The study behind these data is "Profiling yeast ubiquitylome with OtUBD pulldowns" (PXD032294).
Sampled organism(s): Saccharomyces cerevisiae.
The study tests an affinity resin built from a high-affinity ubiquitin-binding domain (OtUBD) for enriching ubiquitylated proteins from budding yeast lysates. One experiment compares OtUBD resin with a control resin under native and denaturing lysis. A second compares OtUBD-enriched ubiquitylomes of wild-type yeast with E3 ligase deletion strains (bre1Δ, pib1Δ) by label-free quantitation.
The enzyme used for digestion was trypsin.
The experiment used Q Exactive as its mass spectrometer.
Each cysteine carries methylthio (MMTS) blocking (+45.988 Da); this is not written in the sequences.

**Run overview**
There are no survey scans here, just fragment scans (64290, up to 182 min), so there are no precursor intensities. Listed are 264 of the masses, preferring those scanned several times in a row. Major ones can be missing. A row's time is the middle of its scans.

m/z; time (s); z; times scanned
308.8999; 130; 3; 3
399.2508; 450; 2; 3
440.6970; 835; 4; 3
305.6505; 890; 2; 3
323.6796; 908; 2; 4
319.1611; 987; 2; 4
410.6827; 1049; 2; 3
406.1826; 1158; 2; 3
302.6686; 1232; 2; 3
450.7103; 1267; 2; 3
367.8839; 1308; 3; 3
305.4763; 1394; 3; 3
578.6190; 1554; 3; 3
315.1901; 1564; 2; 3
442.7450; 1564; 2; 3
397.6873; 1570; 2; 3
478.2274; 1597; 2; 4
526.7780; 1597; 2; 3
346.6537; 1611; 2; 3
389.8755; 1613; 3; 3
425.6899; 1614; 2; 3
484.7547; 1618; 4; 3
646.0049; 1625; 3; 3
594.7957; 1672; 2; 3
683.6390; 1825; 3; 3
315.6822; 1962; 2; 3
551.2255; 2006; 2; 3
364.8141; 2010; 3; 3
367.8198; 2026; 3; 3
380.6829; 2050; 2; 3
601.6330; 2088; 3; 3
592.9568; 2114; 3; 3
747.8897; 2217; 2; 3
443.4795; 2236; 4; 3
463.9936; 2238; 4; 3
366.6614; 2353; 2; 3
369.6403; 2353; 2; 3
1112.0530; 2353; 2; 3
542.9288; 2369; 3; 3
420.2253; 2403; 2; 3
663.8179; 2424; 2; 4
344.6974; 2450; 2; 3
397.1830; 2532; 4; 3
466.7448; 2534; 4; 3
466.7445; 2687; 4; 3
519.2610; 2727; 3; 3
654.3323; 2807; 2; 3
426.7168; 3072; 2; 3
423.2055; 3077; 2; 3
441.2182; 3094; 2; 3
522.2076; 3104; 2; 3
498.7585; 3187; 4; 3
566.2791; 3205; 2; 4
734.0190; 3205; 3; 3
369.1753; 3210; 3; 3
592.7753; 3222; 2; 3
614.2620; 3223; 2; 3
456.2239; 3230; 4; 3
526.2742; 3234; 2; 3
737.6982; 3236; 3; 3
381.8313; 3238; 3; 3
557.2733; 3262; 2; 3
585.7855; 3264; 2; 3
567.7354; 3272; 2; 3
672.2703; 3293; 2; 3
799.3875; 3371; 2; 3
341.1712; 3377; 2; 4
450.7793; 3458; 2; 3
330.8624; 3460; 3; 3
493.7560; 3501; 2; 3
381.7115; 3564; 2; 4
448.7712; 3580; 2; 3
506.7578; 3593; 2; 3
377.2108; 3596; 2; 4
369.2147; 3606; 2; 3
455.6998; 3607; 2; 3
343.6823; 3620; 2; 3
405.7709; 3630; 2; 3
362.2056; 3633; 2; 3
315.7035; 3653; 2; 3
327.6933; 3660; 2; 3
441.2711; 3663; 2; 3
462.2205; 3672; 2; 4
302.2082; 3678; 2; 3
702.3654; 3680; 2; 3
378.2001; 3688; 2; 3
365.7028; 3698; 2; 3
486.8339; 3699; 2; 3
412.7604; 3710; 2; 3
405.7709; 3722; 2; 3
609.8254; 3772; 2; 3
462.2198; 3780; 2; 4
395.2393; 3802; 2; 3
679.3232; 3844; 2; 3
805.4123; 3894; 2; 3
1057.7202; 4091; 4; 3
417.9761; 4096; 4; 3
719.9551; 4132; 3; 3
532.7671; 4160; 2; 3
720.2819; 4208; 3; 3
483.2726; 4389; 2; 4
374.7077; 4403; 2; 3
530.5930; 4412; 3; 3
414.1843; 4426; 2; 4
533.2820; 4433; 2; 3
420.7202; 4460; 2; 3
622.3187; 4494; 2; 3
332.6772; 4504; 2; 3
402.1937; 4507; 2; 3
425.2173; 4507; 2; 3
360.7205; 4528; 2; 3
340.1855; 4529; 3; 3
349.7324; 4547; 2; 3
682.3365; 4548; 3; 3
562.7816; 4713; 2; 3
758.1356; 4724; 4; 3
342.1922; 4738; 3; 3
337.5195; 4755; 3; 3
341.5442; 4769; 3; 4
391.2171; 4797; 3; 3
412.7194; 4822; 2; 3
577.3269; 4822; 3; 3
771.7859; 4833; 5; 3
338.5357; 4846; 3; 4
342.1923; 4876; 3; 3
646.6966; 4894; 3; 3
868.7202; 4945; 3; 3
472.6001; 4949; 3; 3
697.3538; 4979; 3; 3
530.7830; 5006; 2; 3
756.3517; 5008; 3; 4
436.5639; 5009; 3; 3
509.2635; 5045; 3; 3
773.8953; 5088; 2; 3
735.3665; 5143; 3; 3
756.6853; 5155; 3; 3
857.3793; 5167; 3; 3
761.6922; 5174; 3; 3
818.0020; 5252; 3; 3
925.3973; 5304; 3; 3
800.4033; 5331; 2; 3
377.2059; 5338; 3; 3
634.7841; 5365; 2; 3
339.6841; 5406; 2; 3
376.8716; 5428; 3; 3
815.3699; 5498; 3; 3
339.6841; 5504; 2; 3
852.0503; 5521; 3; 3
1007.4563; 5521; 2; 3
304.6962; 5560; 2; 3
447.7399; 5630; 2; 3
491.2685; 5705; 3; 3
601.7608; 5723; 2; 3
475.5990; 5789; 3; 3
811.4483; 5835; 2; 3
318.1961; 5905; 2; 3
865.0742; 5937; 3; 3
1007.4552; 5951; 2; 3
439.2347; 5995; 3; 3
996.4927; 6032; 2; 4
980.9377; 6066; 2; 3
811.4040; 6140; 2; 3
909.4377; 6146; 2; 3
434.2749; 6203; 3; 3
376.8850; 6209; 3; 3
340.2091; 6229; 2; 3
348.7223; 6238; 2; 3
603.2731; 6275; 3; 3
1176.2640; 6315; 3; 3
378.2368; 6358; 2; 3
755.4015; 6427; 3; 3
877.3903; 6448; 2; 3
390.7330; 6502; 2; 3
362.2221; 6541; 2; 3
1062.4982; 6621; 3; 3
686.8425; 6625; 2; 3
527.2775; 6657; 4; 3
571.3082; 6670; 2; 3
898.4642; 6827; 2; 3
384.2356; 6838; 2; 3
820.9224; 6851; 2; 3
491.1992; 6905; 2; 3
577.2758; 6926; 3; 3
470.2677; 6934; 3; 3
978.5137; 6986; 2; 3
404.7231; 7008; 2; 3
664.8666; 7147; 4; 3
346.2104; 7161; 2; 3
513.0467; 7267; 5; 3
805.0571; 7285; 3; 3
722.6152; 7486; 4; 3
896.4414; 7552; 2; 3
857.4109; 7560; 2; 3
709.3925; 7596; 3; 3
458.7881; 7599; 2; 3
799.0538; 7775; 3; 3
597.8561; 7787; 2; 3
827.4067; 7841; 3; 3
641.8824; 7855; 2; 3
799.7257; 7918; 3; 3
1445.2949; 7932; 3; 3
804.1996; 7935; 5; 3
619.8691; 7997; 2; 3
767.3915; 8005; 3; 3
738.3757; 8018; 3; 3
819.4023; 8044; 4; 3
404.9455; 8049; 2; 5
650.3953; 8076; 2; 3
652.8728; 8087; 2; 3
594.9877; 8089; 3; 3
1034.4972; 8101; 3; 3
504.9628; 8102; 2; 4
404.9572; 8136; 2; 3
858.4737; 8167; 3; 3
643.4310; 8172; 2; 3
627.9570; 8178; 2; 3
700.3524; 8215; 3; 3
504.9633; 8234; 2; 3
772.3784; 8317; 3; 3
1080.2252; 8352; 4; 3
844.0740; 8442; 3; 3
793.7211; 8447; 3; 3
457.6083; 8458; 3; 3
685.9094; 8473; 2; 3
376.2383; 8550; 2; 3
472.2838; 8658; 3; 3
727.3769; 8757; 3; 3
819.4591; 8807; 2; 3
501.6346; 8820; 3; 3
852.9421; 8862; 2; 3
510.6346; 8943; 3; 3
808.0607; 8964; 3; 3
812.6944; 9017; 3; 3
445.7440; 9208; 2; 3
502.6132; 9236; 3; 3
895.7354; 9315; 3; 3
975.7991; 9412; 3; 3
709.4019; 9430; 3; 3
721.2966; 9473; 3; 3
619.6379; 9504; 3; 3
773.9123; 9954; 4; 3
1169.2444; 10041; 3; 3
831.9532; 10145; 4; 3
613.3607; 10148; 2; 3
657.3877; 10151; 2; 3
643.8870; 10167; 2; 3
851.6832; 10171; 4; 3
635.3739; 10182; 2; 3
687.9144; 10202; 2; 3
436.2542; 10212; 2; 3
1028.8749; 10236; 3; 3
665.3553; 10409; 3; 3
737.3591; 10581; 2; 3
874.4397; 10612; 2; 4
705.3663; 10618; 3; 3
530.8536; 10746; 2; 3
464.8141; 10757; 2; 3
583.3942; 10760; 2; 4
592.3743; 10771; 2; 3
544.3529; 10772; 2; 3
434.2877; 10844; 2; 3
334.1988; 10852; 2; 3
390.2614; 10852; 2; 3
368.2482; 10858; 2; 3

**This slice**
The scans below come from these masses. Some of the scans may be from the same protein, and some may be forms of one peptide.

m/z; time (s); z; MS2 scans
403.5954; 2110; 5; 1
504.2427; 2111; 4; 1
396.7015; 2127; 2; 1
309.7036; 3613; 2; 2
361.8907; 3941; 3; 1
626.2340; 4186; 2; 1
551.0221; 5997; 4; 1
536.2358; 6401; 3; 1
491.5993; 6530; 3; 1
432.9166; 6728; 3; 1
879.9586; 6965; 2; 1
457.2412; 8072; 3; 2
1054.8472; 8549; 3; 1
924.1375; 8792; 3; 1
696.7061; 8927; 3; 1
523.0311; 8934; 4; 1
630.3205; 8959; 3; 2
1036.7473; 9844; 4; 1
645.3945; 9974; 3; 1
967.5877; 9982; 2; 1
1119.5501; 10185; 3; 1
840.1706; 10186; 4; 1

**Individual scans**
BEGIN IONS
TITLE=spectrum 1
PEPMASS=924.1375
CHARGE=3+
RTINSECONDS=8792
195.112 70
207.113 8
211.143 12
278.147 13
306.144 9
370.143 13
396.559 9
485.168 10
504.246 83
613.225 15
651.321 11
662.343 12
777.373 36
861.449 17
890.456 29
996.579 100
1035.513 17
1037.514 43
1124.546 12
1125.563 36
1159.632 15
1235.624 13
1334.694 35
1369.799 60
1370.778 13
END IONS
Call: KIDKIDANYFNNPSLFIDLSGETR
Reliability: tentative
From: E4 ubiquitin-protein ligase UFD2 (UFD2, P54860), if the peptide is right
Ions assigned: 662.343 (y6) | 777.373 (y7) | 890.456 (y8) | 1334.694 (y12)

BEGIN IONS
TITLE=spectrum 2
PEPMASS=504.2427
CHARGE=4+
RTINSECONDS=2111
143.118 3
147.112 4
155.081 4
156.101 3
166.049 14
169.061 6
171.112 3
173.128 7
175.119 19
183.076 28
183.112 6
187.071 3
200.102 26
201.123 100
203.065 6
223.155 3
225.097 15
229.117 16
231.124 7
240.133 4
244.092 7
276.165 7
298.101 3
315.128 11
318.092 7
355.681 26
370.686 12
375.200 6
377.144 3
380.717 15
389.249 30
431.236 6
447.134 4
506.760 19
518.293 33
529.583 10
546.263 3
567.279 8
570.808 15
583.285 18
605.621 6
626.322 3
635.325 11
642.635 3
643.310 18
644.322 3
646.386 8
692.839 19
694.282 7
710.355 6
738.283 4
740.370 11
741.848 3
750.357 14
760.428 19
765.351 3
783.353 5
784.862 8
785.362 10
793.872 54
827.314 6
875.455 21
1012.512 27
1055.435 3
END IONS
Call: AQDLSDDEKHDNKELTR
Reliability: firm
From: RNA cytidine acetyltransferase (KRE33, P53914)
Ions assigned: 173.128 (internal LS-CO) | 175.119 (y1) | 183.076 (b2-NH3) | 183.112 (internal LS-H2O) | 200.102 (b2) | 201.123 (internal LS) | 203.065 (internal SD) | 229.117 (internal DL) | 244.092 (internal QD) | 276.165 (y2) | 298.101 (b3-NH3) | 315.128 (b3) | 318.092 (internal SDD) | 380.717 (y6++) | 389.249 (y3) | 447.134 (internal SDDE) | 506.760 (y8++) | 518.293 (y4) | 529.583 (y13+++) | 567.279 (y14+++) | 570.808 (y9++) | 605.621 (y15+++) | 626.322 (y10-H2O++) | 635.325 (y10++) | 646.386 (y5) | 692.839 (y11++) | 741.848 (y12-NH3++) | 750.357 (y12++) | 760.428 (y6) | 784.862 (y13-H2O++) | 785.362 (y13-NH3++) | 793.872 (y13++) | 875.455 (y7) | 1012.512 (y8)

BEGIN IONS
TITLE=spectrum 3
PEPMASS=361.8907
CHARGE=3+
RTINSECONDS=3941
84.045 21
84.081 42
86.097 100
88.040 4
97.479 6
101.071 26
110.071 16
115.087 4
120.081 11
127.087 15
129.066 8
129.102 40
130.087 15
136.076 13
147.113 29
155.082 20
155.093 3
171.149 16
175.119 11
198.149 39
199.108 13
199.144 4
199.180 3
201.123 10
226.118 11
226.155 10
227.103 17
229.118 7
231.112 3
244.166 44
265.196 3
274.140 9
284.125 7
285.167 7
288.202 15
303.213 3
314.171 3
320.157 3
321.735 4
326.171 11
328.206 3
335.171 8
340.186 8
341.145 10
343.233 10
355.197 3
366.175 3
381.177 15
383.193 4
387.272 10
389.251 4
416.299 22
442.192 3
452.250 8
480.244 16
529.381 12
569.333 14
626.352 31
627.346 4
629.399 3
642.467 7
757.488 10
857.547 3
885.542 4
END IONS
Call: TPQDILLRK
Reliability: good
From: NADH-cytochrome b5 reductase 2 (MCR1, P36060)
Ions assigned: 84.045 (imm(Q-NH3)) | 84.081 (imm(K-NH3)) | 86.097 (imm(L/I)) | 88.040 (imm(D)) | 101.071 (imm(Q)) | 129.102 (y1-H2O) | 130.087 (y1-NH3) | 147.113 (y1) | 199.108 (b2) | 265.196 (y4++) | 303.213 (y2) | 321.735 (y5++) | 328.206 (y8+++) | 341.145 (internal PQD) | 416.299 (y3) | 442.192 (b4) | 529.381 (y4) | 642.467 (y5) | 757.488 (y6) | 885.542 (y7)

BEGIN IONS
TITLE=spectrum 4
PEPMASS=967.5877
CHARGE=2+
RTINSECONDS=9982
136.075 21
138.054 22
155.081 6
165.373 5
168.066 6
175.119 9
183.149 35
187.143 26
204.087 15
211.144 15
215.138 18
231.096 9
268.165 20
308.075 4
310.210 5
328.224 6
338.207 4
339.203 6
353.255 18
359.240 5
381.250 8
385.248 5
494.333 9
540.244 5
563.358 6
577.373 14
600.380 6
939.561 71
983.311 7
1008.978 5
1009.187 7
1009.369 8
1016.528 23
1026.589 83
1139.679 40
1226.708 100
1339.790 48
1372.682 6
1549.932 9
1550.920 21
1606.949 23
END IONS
Call: TILGPILSLSPIEAAVAIR
Reliability: firm
From: E4 ubiquitin-protein ligase UFD2 (UFD2, P54860)
Ions assigned: 155.081 (internal GP) | 175.119 (y1) | 183.149 (internal PI-CO) | 187.143 (a2) | 211.144 (internal PI) | 215.138 (b2) | 268.165 (internal LGP) | 310.210 (b3-H2O) | 328.224 (b3) | 359.240 (y3) | 381.250 (internal ILGP) | 385.248 (b4) | 577.373 (b6-H2O) | 600.380 (y6) | 939.561 (y9) | 1026.589 (y10) | 1139.679 (y11) | 1226.708 (y12) | 1339.790 (y13) | 1549.932 (y15) | 1606.949 (y16)

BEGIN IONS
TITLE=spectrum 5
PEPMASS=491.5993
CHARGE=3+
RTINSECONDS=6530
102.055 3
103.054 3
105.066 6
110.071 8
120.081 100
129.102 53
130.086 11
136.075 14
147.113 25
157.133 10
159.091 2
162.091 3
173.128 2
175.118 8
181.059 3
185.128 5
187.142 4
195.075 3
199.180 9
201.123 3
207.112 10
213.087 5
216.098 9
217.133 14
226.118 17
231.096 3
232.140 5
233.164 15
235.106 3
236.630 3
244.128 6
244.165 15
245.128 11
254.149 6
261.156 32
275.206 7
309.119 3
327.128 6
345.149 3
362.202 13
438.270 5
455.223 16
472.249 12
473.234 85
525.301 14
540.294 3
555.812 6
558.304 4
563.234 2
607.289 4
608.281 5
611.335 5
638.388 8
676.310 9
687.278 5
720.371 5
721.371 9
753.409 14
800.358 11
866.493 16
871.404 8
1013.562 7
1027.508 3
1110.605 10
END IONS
Call: FSQPFLDISYKK
Reliability: firm
From: E4 ubiquitin-protein ligase UFD2 (UFD2, P54860)
Ions assigned: 120.081 (imm(F)) | 129.102 (y1-H2O) | 130.086 (y1-NH3) | 136.075 (imm(Y)) | 147.113 (y1) | 207.112 (a2) | 235.106 (b2) | 254.149 (y4-H2O++) | 275.206 (y2) | 438.270 (y3) | 473.234 (internal PFLD) | 525.301 (y4) | 555.812 (y9++) | 607.289 (b5) | 638.388 (y5) | 720.371 (b6) | 753.409 (y6) | 866.493 (y7) | 1013.562 (y8) | 1110.605 (y9)

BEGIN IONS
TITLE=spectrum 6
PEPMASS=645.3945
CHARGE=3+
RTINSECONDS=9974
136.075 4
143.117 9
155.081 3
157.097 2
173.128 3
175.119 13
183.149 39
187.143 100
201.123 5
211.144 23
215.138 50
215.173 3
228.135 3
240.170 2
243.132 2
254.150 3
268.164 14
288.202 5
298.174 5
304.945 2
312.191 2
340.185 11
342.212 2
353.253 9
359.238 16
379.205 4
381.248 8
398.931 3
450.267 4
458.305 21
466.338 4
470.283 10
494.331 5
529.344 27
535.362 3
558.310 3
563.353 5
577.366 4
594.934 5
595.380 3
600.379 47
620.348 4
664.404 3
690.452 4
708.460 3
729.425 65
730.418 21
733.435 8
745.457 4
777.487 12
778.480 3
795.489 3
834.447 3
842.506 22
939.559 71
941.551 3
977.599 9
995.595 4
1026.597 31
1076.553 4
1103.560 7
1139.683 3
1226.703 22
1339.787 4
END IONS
The same neutral mass as scan 4, at another charge and at about the same time. The peaks in common include that scan's y1, y3, y6, y9, y10, y11, y12 and y13.
Call: TILGPILSLSPIEAAVAIR
Reliability: firm
From: E4 ubiquitin-protein ligase UFD2 (UFD2, P54860)
Ions assigned: 155.081 (internal GP) | 173.128 (internal LS-CO) | 175.119 (y1) | 183.149 (internal PI-CO) | 187.143 (a2) | 201.123 (internal LS) | 211.144 (internal PI) | 215.138 (b2) | 243.132 (internal IE) | 268.164 (internal LGP) | 288.202 (y2) | 298.174 (internal LSP) | 340.185 (internal PIE) | 342.212 (y3-NH3) | 359.238 (y3) | 381.248 (internal ILGP) | 458.305 (y4) | 470.283 (y9++) | 529.344 (y5) | 577.366 (b6-H2O) | 595.380 (b6) | 600.379 (y6) | 690.452 (b7-H2O) | 708.460 (b7) | 729.425 (y7) | 777.487 (b8-H2O) | 795.489 (b8) | 842.506 (y8) | 939.559 (y9) | 977.599 (b10-H2O) | 1026.597 (y10) | 1139.683 (y11) | 1226.703 (y12) | 1339.787 (y13)

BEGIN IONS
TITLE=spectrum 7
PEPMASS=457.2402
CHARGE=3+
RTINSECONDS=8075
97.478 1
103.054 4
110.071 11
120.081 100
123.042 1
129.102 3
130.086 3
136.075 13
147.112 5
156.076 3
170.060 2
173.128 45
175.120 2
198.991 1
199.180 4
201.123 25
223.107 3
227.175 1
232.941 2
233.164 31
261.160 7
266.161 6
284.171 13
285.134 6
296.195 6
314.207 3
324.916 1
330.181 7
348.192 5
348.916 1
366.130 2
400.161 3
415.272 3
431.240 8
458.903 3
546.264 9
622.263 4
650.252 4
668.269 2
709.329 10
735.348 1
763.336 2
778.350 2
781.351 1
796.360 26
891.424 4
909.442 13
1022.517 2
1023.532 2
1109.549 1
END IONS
Call: FLSLLSYDFHK
Reliability: good
From: RNA cytidine acetyltransferase (KRE33, P53914)
Ions assigned: 110.071 (imm(H)) | 120.081 (imm(F)) | 129.102 (y1-H2O) | 130.086 (y1-NH3) | 136.075 (imm(Y)) | 147.112 (y1) | 173.128 (internal LS-CO) | 199.180 (internal LL-CO) | 201.123 (internal LS) | 227.175 (internal LL) | 233.164 (a2) | 261.160 (b2) | 266.161 (y2-H2O) | 284.171 (y2) | 285.134 (internal FH) | 296.195 (internal LSL-H2O) | 314.207 (internal LSL) | 330.181 (b3-H2O) | 348.192 (b3) | 366.130 (internal SYD) | 400.161 (internal DFH) | 431.240 (y3) | 546.264 (y4) | 709.329 (y5) | 778.350 (y6-H2O) | 796.360 (y6) | 891.424 (y7-H2O) | 909.442 (y7) | 1022.517 (y8) | 1109.549 (y9)

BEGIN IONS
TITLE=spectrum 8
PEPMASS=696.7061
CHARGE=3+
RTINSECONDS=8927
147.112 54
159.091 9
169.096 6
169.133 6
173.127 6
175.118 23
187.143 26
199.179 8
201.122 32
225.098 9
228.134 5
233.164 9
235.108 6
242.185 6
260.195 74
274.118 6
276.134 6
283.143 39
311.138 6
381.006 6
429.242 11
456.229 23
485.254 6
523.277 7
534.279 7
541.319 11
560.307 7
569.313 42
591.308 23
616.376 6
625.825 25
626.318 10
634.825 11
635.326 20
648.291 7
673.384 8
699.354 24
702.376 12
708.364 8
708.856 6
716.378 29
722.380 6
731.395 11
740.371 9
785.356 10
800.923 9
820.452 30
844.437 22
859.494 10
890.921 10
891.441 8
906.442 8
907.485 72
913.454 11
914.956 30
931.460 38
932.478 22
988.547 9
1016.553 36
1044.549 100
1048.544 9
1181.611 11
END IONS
Call: RGNQIFQSLHSFLANDLK
Reliability: firm
From: UPF0674 endoplasmic reticulum membrane protein YNR021W (YNR021W, P53723)
Ions assigned: 147.112 (y1) | 173.127 (internal SL-CO) | 201.122 (internal SL) | 225.098 (internal HS) | 235.108 (internal SF) | 242.185 (y2-H2O) | 260.195 (y2) | 276.134 (internal FQ) | 456.229 (b4) | 541.319 (a5) | 560.307 (y5) | 569.313 (b5) | 591.308 (b10++) | 625.825 (b11-H2O++) | 626.318 (b11-NH3++) | 634.825 (b11++) | 673.384 (y6) | 699.354 (b6-NH3) | 708.364 (b12++) | 716.378 (b6) | 820.452 (y7) | 844.437 (b7) | 906.442 (b16-NH3++) | 907.485 (y8) | 913.454 (b8-H2O) | 914.956 (b16++) | 931.460 (b8) | 1016.553 (a9) | 1044.549 (b9) | 1181.611 (b10)

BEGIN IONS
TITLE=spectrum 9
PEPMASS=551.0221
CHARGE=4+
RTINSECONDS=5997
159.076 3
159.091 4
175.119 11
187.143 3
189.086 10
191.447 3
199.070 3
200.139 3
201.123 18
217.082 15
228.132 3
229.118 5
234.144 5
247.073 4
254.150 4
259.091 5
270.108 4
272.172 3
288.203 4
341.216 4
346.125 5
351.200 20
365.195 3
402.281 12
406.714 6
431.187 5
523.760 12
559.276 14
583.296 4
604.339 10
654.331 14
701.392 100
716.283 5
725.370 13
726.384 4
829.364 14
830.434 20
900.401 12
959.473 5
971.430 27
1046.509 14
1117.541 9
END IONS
Call: AALNHFAMDIASEEPSDKVR
Reliability: firm
From: Benzil reductase ((S)-benzoin forming) IRC24 (IRC24, P40580)
Ions assigned: 159.076 (internal AS) | 175.119 (y1) | 189.086 (internal SE-CO) | 199.070 (internal SE-H2O) | 200.139 (internal LN-CO) | 201.123 (internal DI-CO) | 217.082 (internal SE) | 228.132 (internal LN) | 229.118 (internal DI) | 247.073 (internal MD) | 259.091 (internal EE) | 346.125 (internal SEE) | 351.200 (y6++) | 365.195 (internal LNH) | 402.281 (y3) | 406.714 (y7-H2O++) | 523.760 (y9++) | 559.276 (y10++) | 604.339 (y5) | 654.331 (b6) | 701.392 (y6) | 725.370 (b7) | 830.434 (y7) | 900.401 (b17++) | 959.473 (y8) | 971.430 (b9) | 1046.509 (y9) | 1117.541 (y10)

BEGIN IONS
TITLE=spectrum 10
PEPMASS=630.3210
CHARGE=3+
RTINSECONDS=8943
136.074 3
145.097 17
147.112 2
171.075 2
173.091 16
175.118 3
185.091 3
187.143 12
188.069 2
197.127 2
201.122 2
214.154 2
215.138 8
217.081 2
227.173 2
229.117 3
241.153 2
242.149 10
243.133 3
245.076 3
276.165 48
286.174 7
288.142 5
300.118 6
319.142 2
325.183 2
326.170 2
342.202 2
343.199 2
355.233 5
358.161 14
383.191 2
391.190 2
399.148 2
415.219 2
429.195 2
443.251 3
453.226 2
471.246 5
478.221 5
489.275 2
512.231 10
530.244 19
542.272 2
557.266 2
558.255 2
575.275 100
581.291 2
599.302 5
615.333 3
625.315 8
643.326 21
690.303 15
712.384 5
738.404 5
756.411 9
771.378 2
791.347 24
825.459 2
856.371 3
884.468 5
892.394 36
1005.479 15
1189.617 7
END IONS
Call: TAIEDILQITTDPSDTR
Reliability: firm
From: E4 ubiquitin-protein ligase UFD2 (UFD2, P54860)
Ions assigned: 145.097 (a2) | 173.091 (b2) | 175.118 (y1) | 185.091 (internal PS) | 187.143 (internal IT-CO) | 197.127 (internal IT-H2O) | 201.122 (internal DI-CO) | 214.154 (internal LQ-CO) | 215.138 (internal IT) | 217.081 (internal TD) | 227.173 (internal IL) | 229.117 (internal DI) | 242.149 (internal LQ) | 243.133 (internal IE) | 245.076 (internal ED) | 276.165 (y2) | 286.174 (b3) | 288.142 (y5++) | 300.118 (internal DPS) | 325.183 (internal QIT-H2O) | 342.202 (internal DIL) | 343.199 (internal QIT) | 355.233 (internal ILQ) | 358.161 (internal IED) | 391.190 (y3) | 415.219 (b4) | 429.195 (internal AIED) | 471.246 (internal IEDI) | 478.221 (y4) | 512.231 (b5-H2O) | 530.244 (b5) | 557.266 (y5-H2O) | 558.255 (y5-NH3) | 575.275 (y5) | 615.333 (a6) | 625.315 (b6-H2O) | 643.326 (b6) | 690.303 (y6) | 738.404 (b7-H2O) | 756.411 (b7) | 791.347 (y7) | 884.468 (b8) | 892.394 (y8) | 1005.479 (y9)

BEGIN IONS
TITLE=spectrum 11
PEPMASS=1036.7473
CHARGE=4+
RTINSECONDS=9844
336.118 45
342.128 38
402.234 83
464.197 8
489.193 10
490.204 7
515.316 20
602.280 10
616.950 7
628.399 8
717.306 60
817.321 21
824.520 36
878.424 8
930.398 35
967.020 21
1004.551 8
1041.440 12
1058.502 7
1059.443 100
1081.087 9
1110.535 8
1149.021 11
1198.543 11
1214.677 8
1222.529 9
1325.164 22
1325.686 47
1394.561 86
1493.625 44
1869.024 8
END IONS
Call: KADEEEDLEYGDVPDEFLDPLMYTIM[Oxidation]KDPVILPASK selected as M+2
Reliability: fair
Lower-ranked matches: KADEEEDLEYGDVPDEFLDPLM[Oxidation]YTIMKDPVILPASK selected as M+2 (speculative)
Localization is not certain.
From: E4 ubiquitin-protein ligase UFD2 (UFD2, P54860)
Ions assigned (first sequence): 336.118 (internal YGD) | 342.128 (internal PDE) | 402.234 (y4) | 489.193 (internal PDEF) | 515.316 (y5) | 602.280 (internal PDEFL) | 628.399 (y6) | 717.306 (internal PDEFLD) | 817.321 (b7) | 824.520 (y8) | 930.398 (b8) | 967.020 (y17++) | 1041.440 (b9-H2O) | 1059.443 (b9) | 1081.087 (y19++) | 1214.677 (y11) | 1222.529 (b10) | 1325.164 (y23++) | 1394.561 (b12) | 1493.625 (b13)

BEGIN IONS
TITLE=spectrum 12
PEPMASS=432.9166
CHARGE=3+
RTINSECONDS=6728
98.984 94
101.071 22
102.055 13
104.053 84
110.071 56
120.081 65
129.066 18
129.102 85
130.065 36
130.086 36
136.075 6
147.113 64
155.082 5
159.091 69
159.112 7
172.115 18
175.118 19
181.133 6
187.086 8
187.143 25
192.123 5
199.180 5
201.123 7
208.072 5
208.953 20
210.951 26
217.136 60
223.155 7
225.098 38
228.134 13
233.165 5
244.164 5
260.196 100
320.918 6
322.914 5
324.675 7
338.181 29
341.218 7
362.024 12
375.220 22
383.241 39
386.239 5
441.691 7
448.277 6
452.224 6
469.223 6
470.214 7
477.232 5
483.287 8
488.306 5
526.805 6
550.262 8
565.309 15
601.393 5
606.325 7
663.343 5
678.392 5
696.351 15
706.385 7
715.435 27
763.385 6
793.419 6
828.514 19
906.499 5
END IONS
Call: MLSHINIIDLK
Reliability: firm
From: Serine/threonine-protein kinase RIM11/MSD1 (RIM11, P38615)
Ions assigned: 104.053 (imm(M)) | 110.071 (imm(H)) | 129.102 (y1-H2O) | 130.086 (y1-NH3) | 147.113 (y1) | 217.136 (a2) | 260.196 (y2) | 338.181 (internal LSH) | 341.218 (internal INI) | 375.220 (y3) | 452.224 (internal SHIN) | 469.223 (b4) | 483.287 (y8++) | 488.306 (y4) | 526.805 (y9++) | 601.393 (y5) | 696.351 (b6) | 715.435 (y6) | 828.514 (y7)

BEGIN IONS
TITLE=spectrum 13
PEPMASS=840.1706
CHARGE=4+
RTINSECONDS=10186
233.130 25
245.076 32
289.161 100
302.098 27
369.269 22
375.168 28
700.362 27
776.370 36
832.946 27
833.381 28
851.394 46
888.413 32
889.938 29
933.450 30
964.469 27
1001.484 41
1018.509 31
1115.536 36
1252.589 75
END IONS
Call: M[Oxidation]LNDLTFLLDEGLSNLAEVHNIQNELDNR selected as M+1
Reliability: good
From: E4 ubiquitin-protein ligase UFD2 (UFD2, P54860)
Ions assigned: 233.130 (a2) | 245.076 (internal DE) | 289.161 (y2) | 302.098 (internal DEG) | 375.168 (b3) | 776.370 (y13++) | 833.381 (b7-H2O) | 851.394 (b7) | 888.413 (y7) | 889.938 (y15++) | 933.450 (y16++) | 964.469 (b8) | 1001.484 (y8) | 1018.509 (y18++) | 1115.536 (y9) | 1252.589 (y10)

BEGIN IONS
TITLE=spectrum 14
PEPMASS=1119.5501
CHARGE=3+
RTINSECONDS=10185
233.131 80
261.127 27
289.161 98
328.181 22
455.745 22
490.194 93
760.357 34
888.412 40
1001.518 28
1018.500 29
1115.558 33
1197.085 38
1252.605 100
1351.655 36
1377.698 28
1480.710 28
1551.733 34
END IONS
Call: M[Oxidation]LNDLTFLLDEGLSNLAEVHNIQNELDNR
Reliability: firm
From: E4 ubiquitin-protein ligase UFD2 (UFD2, P54860)
Ions assigned: 233.131 (a2) | 261.127 (b2) | 289.161 (y2) | 490.194 (b4) | 760.357 (y6) | 888.412 (y7) | 1001.518 (y8) | 1018.500 (y18++) | 1115.558 (y9) | 1197.085 (y21++) | 1252.605 (y10) | 1351.655 (y11) | 1377.698 (y24++) | 1480.710 (y12) | 1551.733 (y13)

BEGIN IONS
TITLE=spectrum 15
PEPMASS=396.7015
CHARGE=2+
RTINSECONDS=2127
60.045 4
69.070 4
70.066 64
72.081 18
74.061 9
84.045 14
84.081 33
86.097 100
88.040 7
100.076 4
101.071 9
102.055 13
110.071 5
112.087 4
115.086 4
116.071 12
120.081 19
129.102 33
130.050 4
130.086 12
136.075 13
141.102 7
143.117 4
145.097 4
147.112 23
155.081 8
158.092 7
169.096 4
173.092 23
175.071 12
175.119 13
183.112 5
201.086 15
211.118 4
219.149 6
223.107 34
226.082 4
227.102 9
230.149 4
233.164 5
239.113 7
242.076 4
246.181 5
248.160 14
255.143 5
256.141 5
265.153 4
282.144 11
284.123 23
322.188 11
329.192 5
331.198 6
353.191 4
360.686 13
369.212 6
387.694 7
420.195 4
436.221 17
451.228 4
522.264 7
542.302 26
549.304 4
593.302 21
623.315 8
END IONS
Call: QDLGMTK
Reliability: good
From: Peptidyl-tRNA hydrolase 2 (PTH2, P34222)
Ions assigned: 74.061 (imm(T)) | 84.045 (imm(Q-NH3)) | 84.081 (imm(K-NH3)) | 86.097 (imm(L/I)) | 88.040 (imm(D)) | 101.071 (a1) | 129.102 (y1-H2O) | 130.086 (y1-NH3) | 147.112 (y1) | 226.082 (b2-H2O) | 230.149 (y2-H2O) | 248.160 (y2) | 387.694 (prec-H2O++) | 436.221 (y4) | 549.304 (y5)

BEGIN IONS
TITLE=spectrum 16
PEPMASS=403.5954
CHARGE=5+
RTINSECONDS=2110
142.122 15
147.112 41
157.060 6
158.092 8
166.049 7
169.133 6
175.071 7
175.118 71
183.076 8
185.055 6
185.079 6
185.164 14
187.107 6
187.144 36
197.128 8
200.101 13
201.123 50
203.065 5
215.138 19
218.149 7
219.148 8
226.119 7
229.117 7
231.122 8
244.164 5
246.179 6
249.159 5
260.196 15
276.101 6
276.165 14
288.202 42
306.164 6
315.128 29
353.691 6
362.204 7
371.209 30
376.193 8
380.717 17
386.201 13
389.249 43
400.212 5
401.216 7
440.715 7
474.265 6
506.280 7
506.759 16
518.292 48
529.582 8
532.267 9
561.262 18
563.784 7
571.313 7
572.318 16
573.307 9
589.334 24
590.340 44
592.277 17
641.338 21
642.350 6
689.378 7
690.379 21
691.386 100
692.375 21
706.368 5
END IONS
The same neutral mass as scan 2, in a different charge state and at about the same time. Shared peaks include that scan's b3, y1, y2, y3, y4, y6++, y8++ and y13+++.
Call: AQDLSDDEKHDNKELTR
Reliability: firm
From: RNA cytidine acetyltransferase (KRE33, P53914)
Ions assigned: 158.092 (y1-NH3) | 175.118 (y1) | 183.076 (b2-NH3) | 200.101 (b2) | 276.165 (y2) | 315.128 (b3) | 380.717 (y6++) | 389.249 (y3) | 506.759 (y8++) | 518.292 (y4) | 529.582 (y13+++)

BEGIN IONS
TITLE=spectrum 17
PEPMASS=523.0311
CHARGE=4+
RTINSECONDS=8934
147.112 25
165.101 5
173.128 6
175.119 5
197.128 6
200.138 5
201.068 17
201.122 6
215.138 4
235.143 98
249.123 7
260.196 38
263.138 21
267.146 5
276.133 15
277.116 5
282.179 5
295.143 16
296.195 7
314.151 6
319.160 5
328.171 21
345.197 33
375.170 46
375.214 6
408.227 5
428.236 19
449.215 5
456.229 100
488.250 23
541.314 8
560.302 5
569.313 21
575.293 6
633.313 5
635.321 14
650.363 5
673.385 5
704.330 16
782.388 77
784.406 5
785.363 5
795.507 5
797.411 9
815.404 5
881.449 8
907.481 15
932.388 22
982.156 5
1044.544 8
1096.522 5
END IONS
Call: RGNQIFQSLHSFLANDLK selected as M+1
Reliability: firm
From: UPF0674 endoplasmic reticulum membrane protein YNR021W (YNR021W, P53723)
Ions assigned: 147.112 (y1) | 260.196 (y2) | 328.171 (b3) | 428.236 (a4) | 456.229 (b4) | 541.314 (a5) | 560.302 (y5) | 569.313 (b5) | 673.385 (y6) | 907.481 (y8) | 1044.544 (b9)

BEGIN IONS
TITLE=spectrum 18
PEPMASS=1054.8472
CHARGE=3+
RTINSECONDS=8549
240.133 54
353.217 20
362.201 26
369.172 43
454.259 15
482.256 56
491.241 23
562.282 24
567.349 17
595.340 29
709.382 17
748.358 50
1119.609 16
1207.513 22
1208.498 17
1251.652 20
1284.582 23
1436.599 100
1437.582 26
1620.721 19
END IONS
Call: [Gln->pyro-Glu]-QKELINSLNLDKYAINDNSEEWAESQK
Reliability: firm
From: RNA cytidine acetyltransferase (KRE33, P53914)
Ions assigned: 240.133 (b2) | 362.201 (y3) | 369.172 (b3) | 454.259 (a4) | 482.256 (b4) | 491.241 (y4) | 562.282 (y5) | 567.349 (a5) | 595.340 (b5) | 709.382 (b6) | 748.358 (y6) | 1119.609 (b10-NH3) | 1207.513 (y10) | 1251.652 (b11) | 1284.582 (y22++) | 1436.599 (y12) | 1620.721 (y14)

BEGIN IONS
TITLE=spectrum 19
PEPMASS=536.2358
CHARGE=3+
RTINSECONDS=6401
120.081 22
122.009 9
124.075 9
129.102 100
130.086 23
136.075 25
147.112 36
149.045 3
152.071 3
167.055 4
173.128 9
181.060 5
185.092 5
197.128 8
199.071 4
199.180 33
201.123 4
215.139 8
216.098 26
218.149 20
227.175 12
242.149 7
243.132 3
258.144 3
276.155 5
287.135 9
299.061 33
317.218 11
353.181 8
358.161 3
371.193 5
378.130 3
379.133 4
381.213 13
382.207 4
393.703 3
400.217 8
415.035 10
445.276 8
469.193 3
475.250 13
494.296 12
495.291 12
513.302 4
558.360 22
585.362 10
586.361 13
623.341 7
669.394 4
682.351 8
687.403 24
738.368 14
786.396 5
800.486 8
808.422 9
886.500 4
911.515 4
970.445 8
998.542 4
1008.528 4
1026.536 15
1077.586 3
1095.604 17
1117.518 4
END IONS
Call: CPDKFTMDELYAK
Reliability: firm
From: Peptidyl-tRNA hydrolase 2 (PTH2, P34222)
Ions assigned: 120.081 (imm(F)) | 122.009 (a1) | 129.102 (y1-H2O) | 130.086 (y1-NH3) | 136.075 (imm(Y)) | 147.112 (y1) | 201.123 (y2-NH3) | 218.149 (y2) | 358.161 (internal DEL) | 381.213 (y3) | 494.296 (y4) | 623.341 (y5) | 738.368 (y6) | 970.445 (y8) | 1117.518 (y9)

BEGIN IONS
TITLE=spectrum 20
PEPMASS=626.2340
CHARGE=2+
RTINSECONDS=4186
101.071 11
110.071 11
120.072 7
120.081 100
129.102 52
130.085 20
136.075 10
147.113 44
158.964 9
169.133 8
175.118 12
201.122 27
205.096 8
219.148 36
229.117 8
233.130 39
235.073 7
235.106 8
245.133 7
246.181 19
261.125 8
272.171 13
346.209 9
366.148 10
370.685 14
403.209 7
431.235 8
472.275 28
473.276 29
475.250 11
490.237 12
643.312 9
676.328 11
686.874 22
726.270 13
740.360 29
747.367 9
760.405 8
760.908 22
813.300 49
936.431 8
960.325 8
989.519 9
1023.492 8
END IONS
Call: FGSM[Oxidation]SCSSMPR
Reliability: firm
From: Uncharacterized vacuolar membrane protein YNR061C (YNR061C, P53747)
Ions assigned: 120.081 (imm(F)) | 175.118 (y1) | 205.096 (b2) | 272.171 (y2) | 403.209 (y3) | 490.237 (y4) | 726.270 (y6) | 813.300 (y7) | 960.325 (y8)

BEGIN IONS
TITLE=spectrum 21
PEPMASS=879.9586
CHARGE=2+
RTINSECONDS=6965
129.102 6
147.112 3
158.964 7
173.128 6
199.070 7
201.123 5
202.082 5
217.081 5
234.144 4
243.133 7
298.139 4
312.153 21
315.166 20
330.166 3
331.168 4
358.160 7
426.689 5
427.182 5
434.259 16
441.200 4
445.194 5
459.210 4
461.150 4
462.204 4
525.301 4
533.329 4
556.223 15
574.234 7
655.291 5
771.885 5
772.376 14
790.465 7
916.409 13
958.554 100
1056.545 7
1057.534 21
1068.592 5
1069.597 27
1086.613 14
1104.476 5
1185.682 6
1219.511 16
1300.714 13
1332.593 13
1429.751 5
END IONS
Call: ESLEDVQPAGSLVSLSK
Reliability: firm
From: RNA cytidine acetyltransferase (KRE33, P53914)
Ions assigned: 129.102 (y1-H2O) | 147.112 (y1) | 173.128 (internal SL-CO) | 199.070 (b2-H2O) | 201.123 (internal SL) | 217.081 (b2) | 234.144 (y2) | 243.133 (internal LE) | 312.153 (b3-H2O) | 330.166 (b3) | 358.160 (internal LED) | 434.259 (y4) | 441.200 (b4-H2O) | 445.194 (internal SLED) | 459.210 (b4) | 525.301 (internal PAGSLV) | 533.329 (y5) | 556.223 (b5-H2O) | 574.234 (b5) | 655.291 (b6-H2O) | 790.465 (y8) | 958.554 (y10) | 1086.613 (y11) | 1185.682 (y12) | 1300.714 (y13) | 1429.751 (y14)

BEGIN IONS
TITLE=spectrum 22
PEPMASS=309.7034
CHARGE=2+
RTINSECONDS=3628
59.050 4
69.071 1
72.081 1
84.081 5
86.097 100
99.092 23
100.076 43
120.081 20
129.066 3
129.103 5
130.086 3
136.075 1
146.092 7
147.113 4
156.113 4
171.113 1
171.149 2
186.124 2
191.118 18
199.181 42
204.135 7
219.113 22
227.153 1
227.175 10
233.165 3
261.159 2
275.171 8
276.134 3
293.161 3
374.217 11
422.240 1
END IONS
Call: no reliable match

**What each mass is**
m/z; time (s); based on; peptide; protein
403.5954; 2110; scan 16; AQDLSDDEKHDNKELTR; KRE33
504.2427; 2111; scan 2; AQDLSDDEKHDNKELTR; KRE33
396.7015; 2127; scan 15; QDLGMTK; PTH2
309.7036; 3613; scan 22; not assigned; -
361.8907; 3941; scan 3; TPQDILLRK; MCR1
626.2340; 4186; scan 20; FGSM[Oxidation]SCSSMPR; YNR061C
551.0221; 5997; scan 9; AALNHFAMDIASEEPSDKVR; IRC24
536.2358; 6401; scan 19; CPDKFTMDELYAK; PTH2
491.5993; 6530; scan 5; FSQPFLDISYKK; UFD2
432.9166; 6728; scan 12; MLSHINIIDLK; RIM11
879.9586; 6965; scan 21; ESLEDVQPAGSLVSLSK; KRE33
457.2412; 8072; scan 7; FLSLLSYDFHK; KRE33
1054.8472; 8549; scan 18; [Gln->pyro-Glu]-QKELINSLNLDKYAINDNSEEWAESQK; KRE33
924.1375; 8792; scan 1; KIDKIDANYFNNPSLFIDLSGETR (uncertain); UFD2, if the peptide is right
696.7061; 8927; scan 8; RGNQIFQSLHSFLANDLK; YNR021W
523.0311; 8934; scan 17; RGNQIFQSLHSFLANDLK selected as M+1; YNR021W
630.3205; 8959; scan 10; TAIEDILQITTDPSDTR; UFD2
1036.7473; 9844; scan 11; KADEEEDLEYGDVPDEFLDPLMYTIM[Oxidation]KDPVILPASK selected as M+2 (site uncertain); UFD2
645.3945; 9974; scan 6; TILGPILSLSPIEAAVAIR; UFD2
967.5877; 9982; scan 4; TILGPILSLSPIEAAVAIR; UFD2
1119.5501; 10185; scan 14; M[Oxidation]LNDLTFLLDEGLSNLAEVHNIQNELDNR; UFD2
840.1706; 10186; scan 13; M[Oxidation]LNDLTFLLDEGLSNLAEVHNIQNELDNR selected as M+1; UFD2

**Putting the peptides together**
- Scans 2, 7, 16, 18 and 21: 4 peptides of RNA cytidine acetyltransferase (KRE33, P53914). These scans cover residues 239-255, 785-795, 811-827 and 983-1009 of its 1056 residues.
- Scans 4, 5, 6, 10, 11, 13 and 14: 5 peptides of E4 ubiquitin-protein ligase UFD2 (UFD2, P54860). These scans cover residues 2-18, 215-233, 322-333, 680-708 and 869-904 of its 961 residues. Scan 1 may belong here too.
- Scans 15 and 19: 2 peptides of Peptidyl-tRNA hydrolase 2 (PTH2, P34222). These scans cover residues 96-102 and 149-161 of its 208 residues.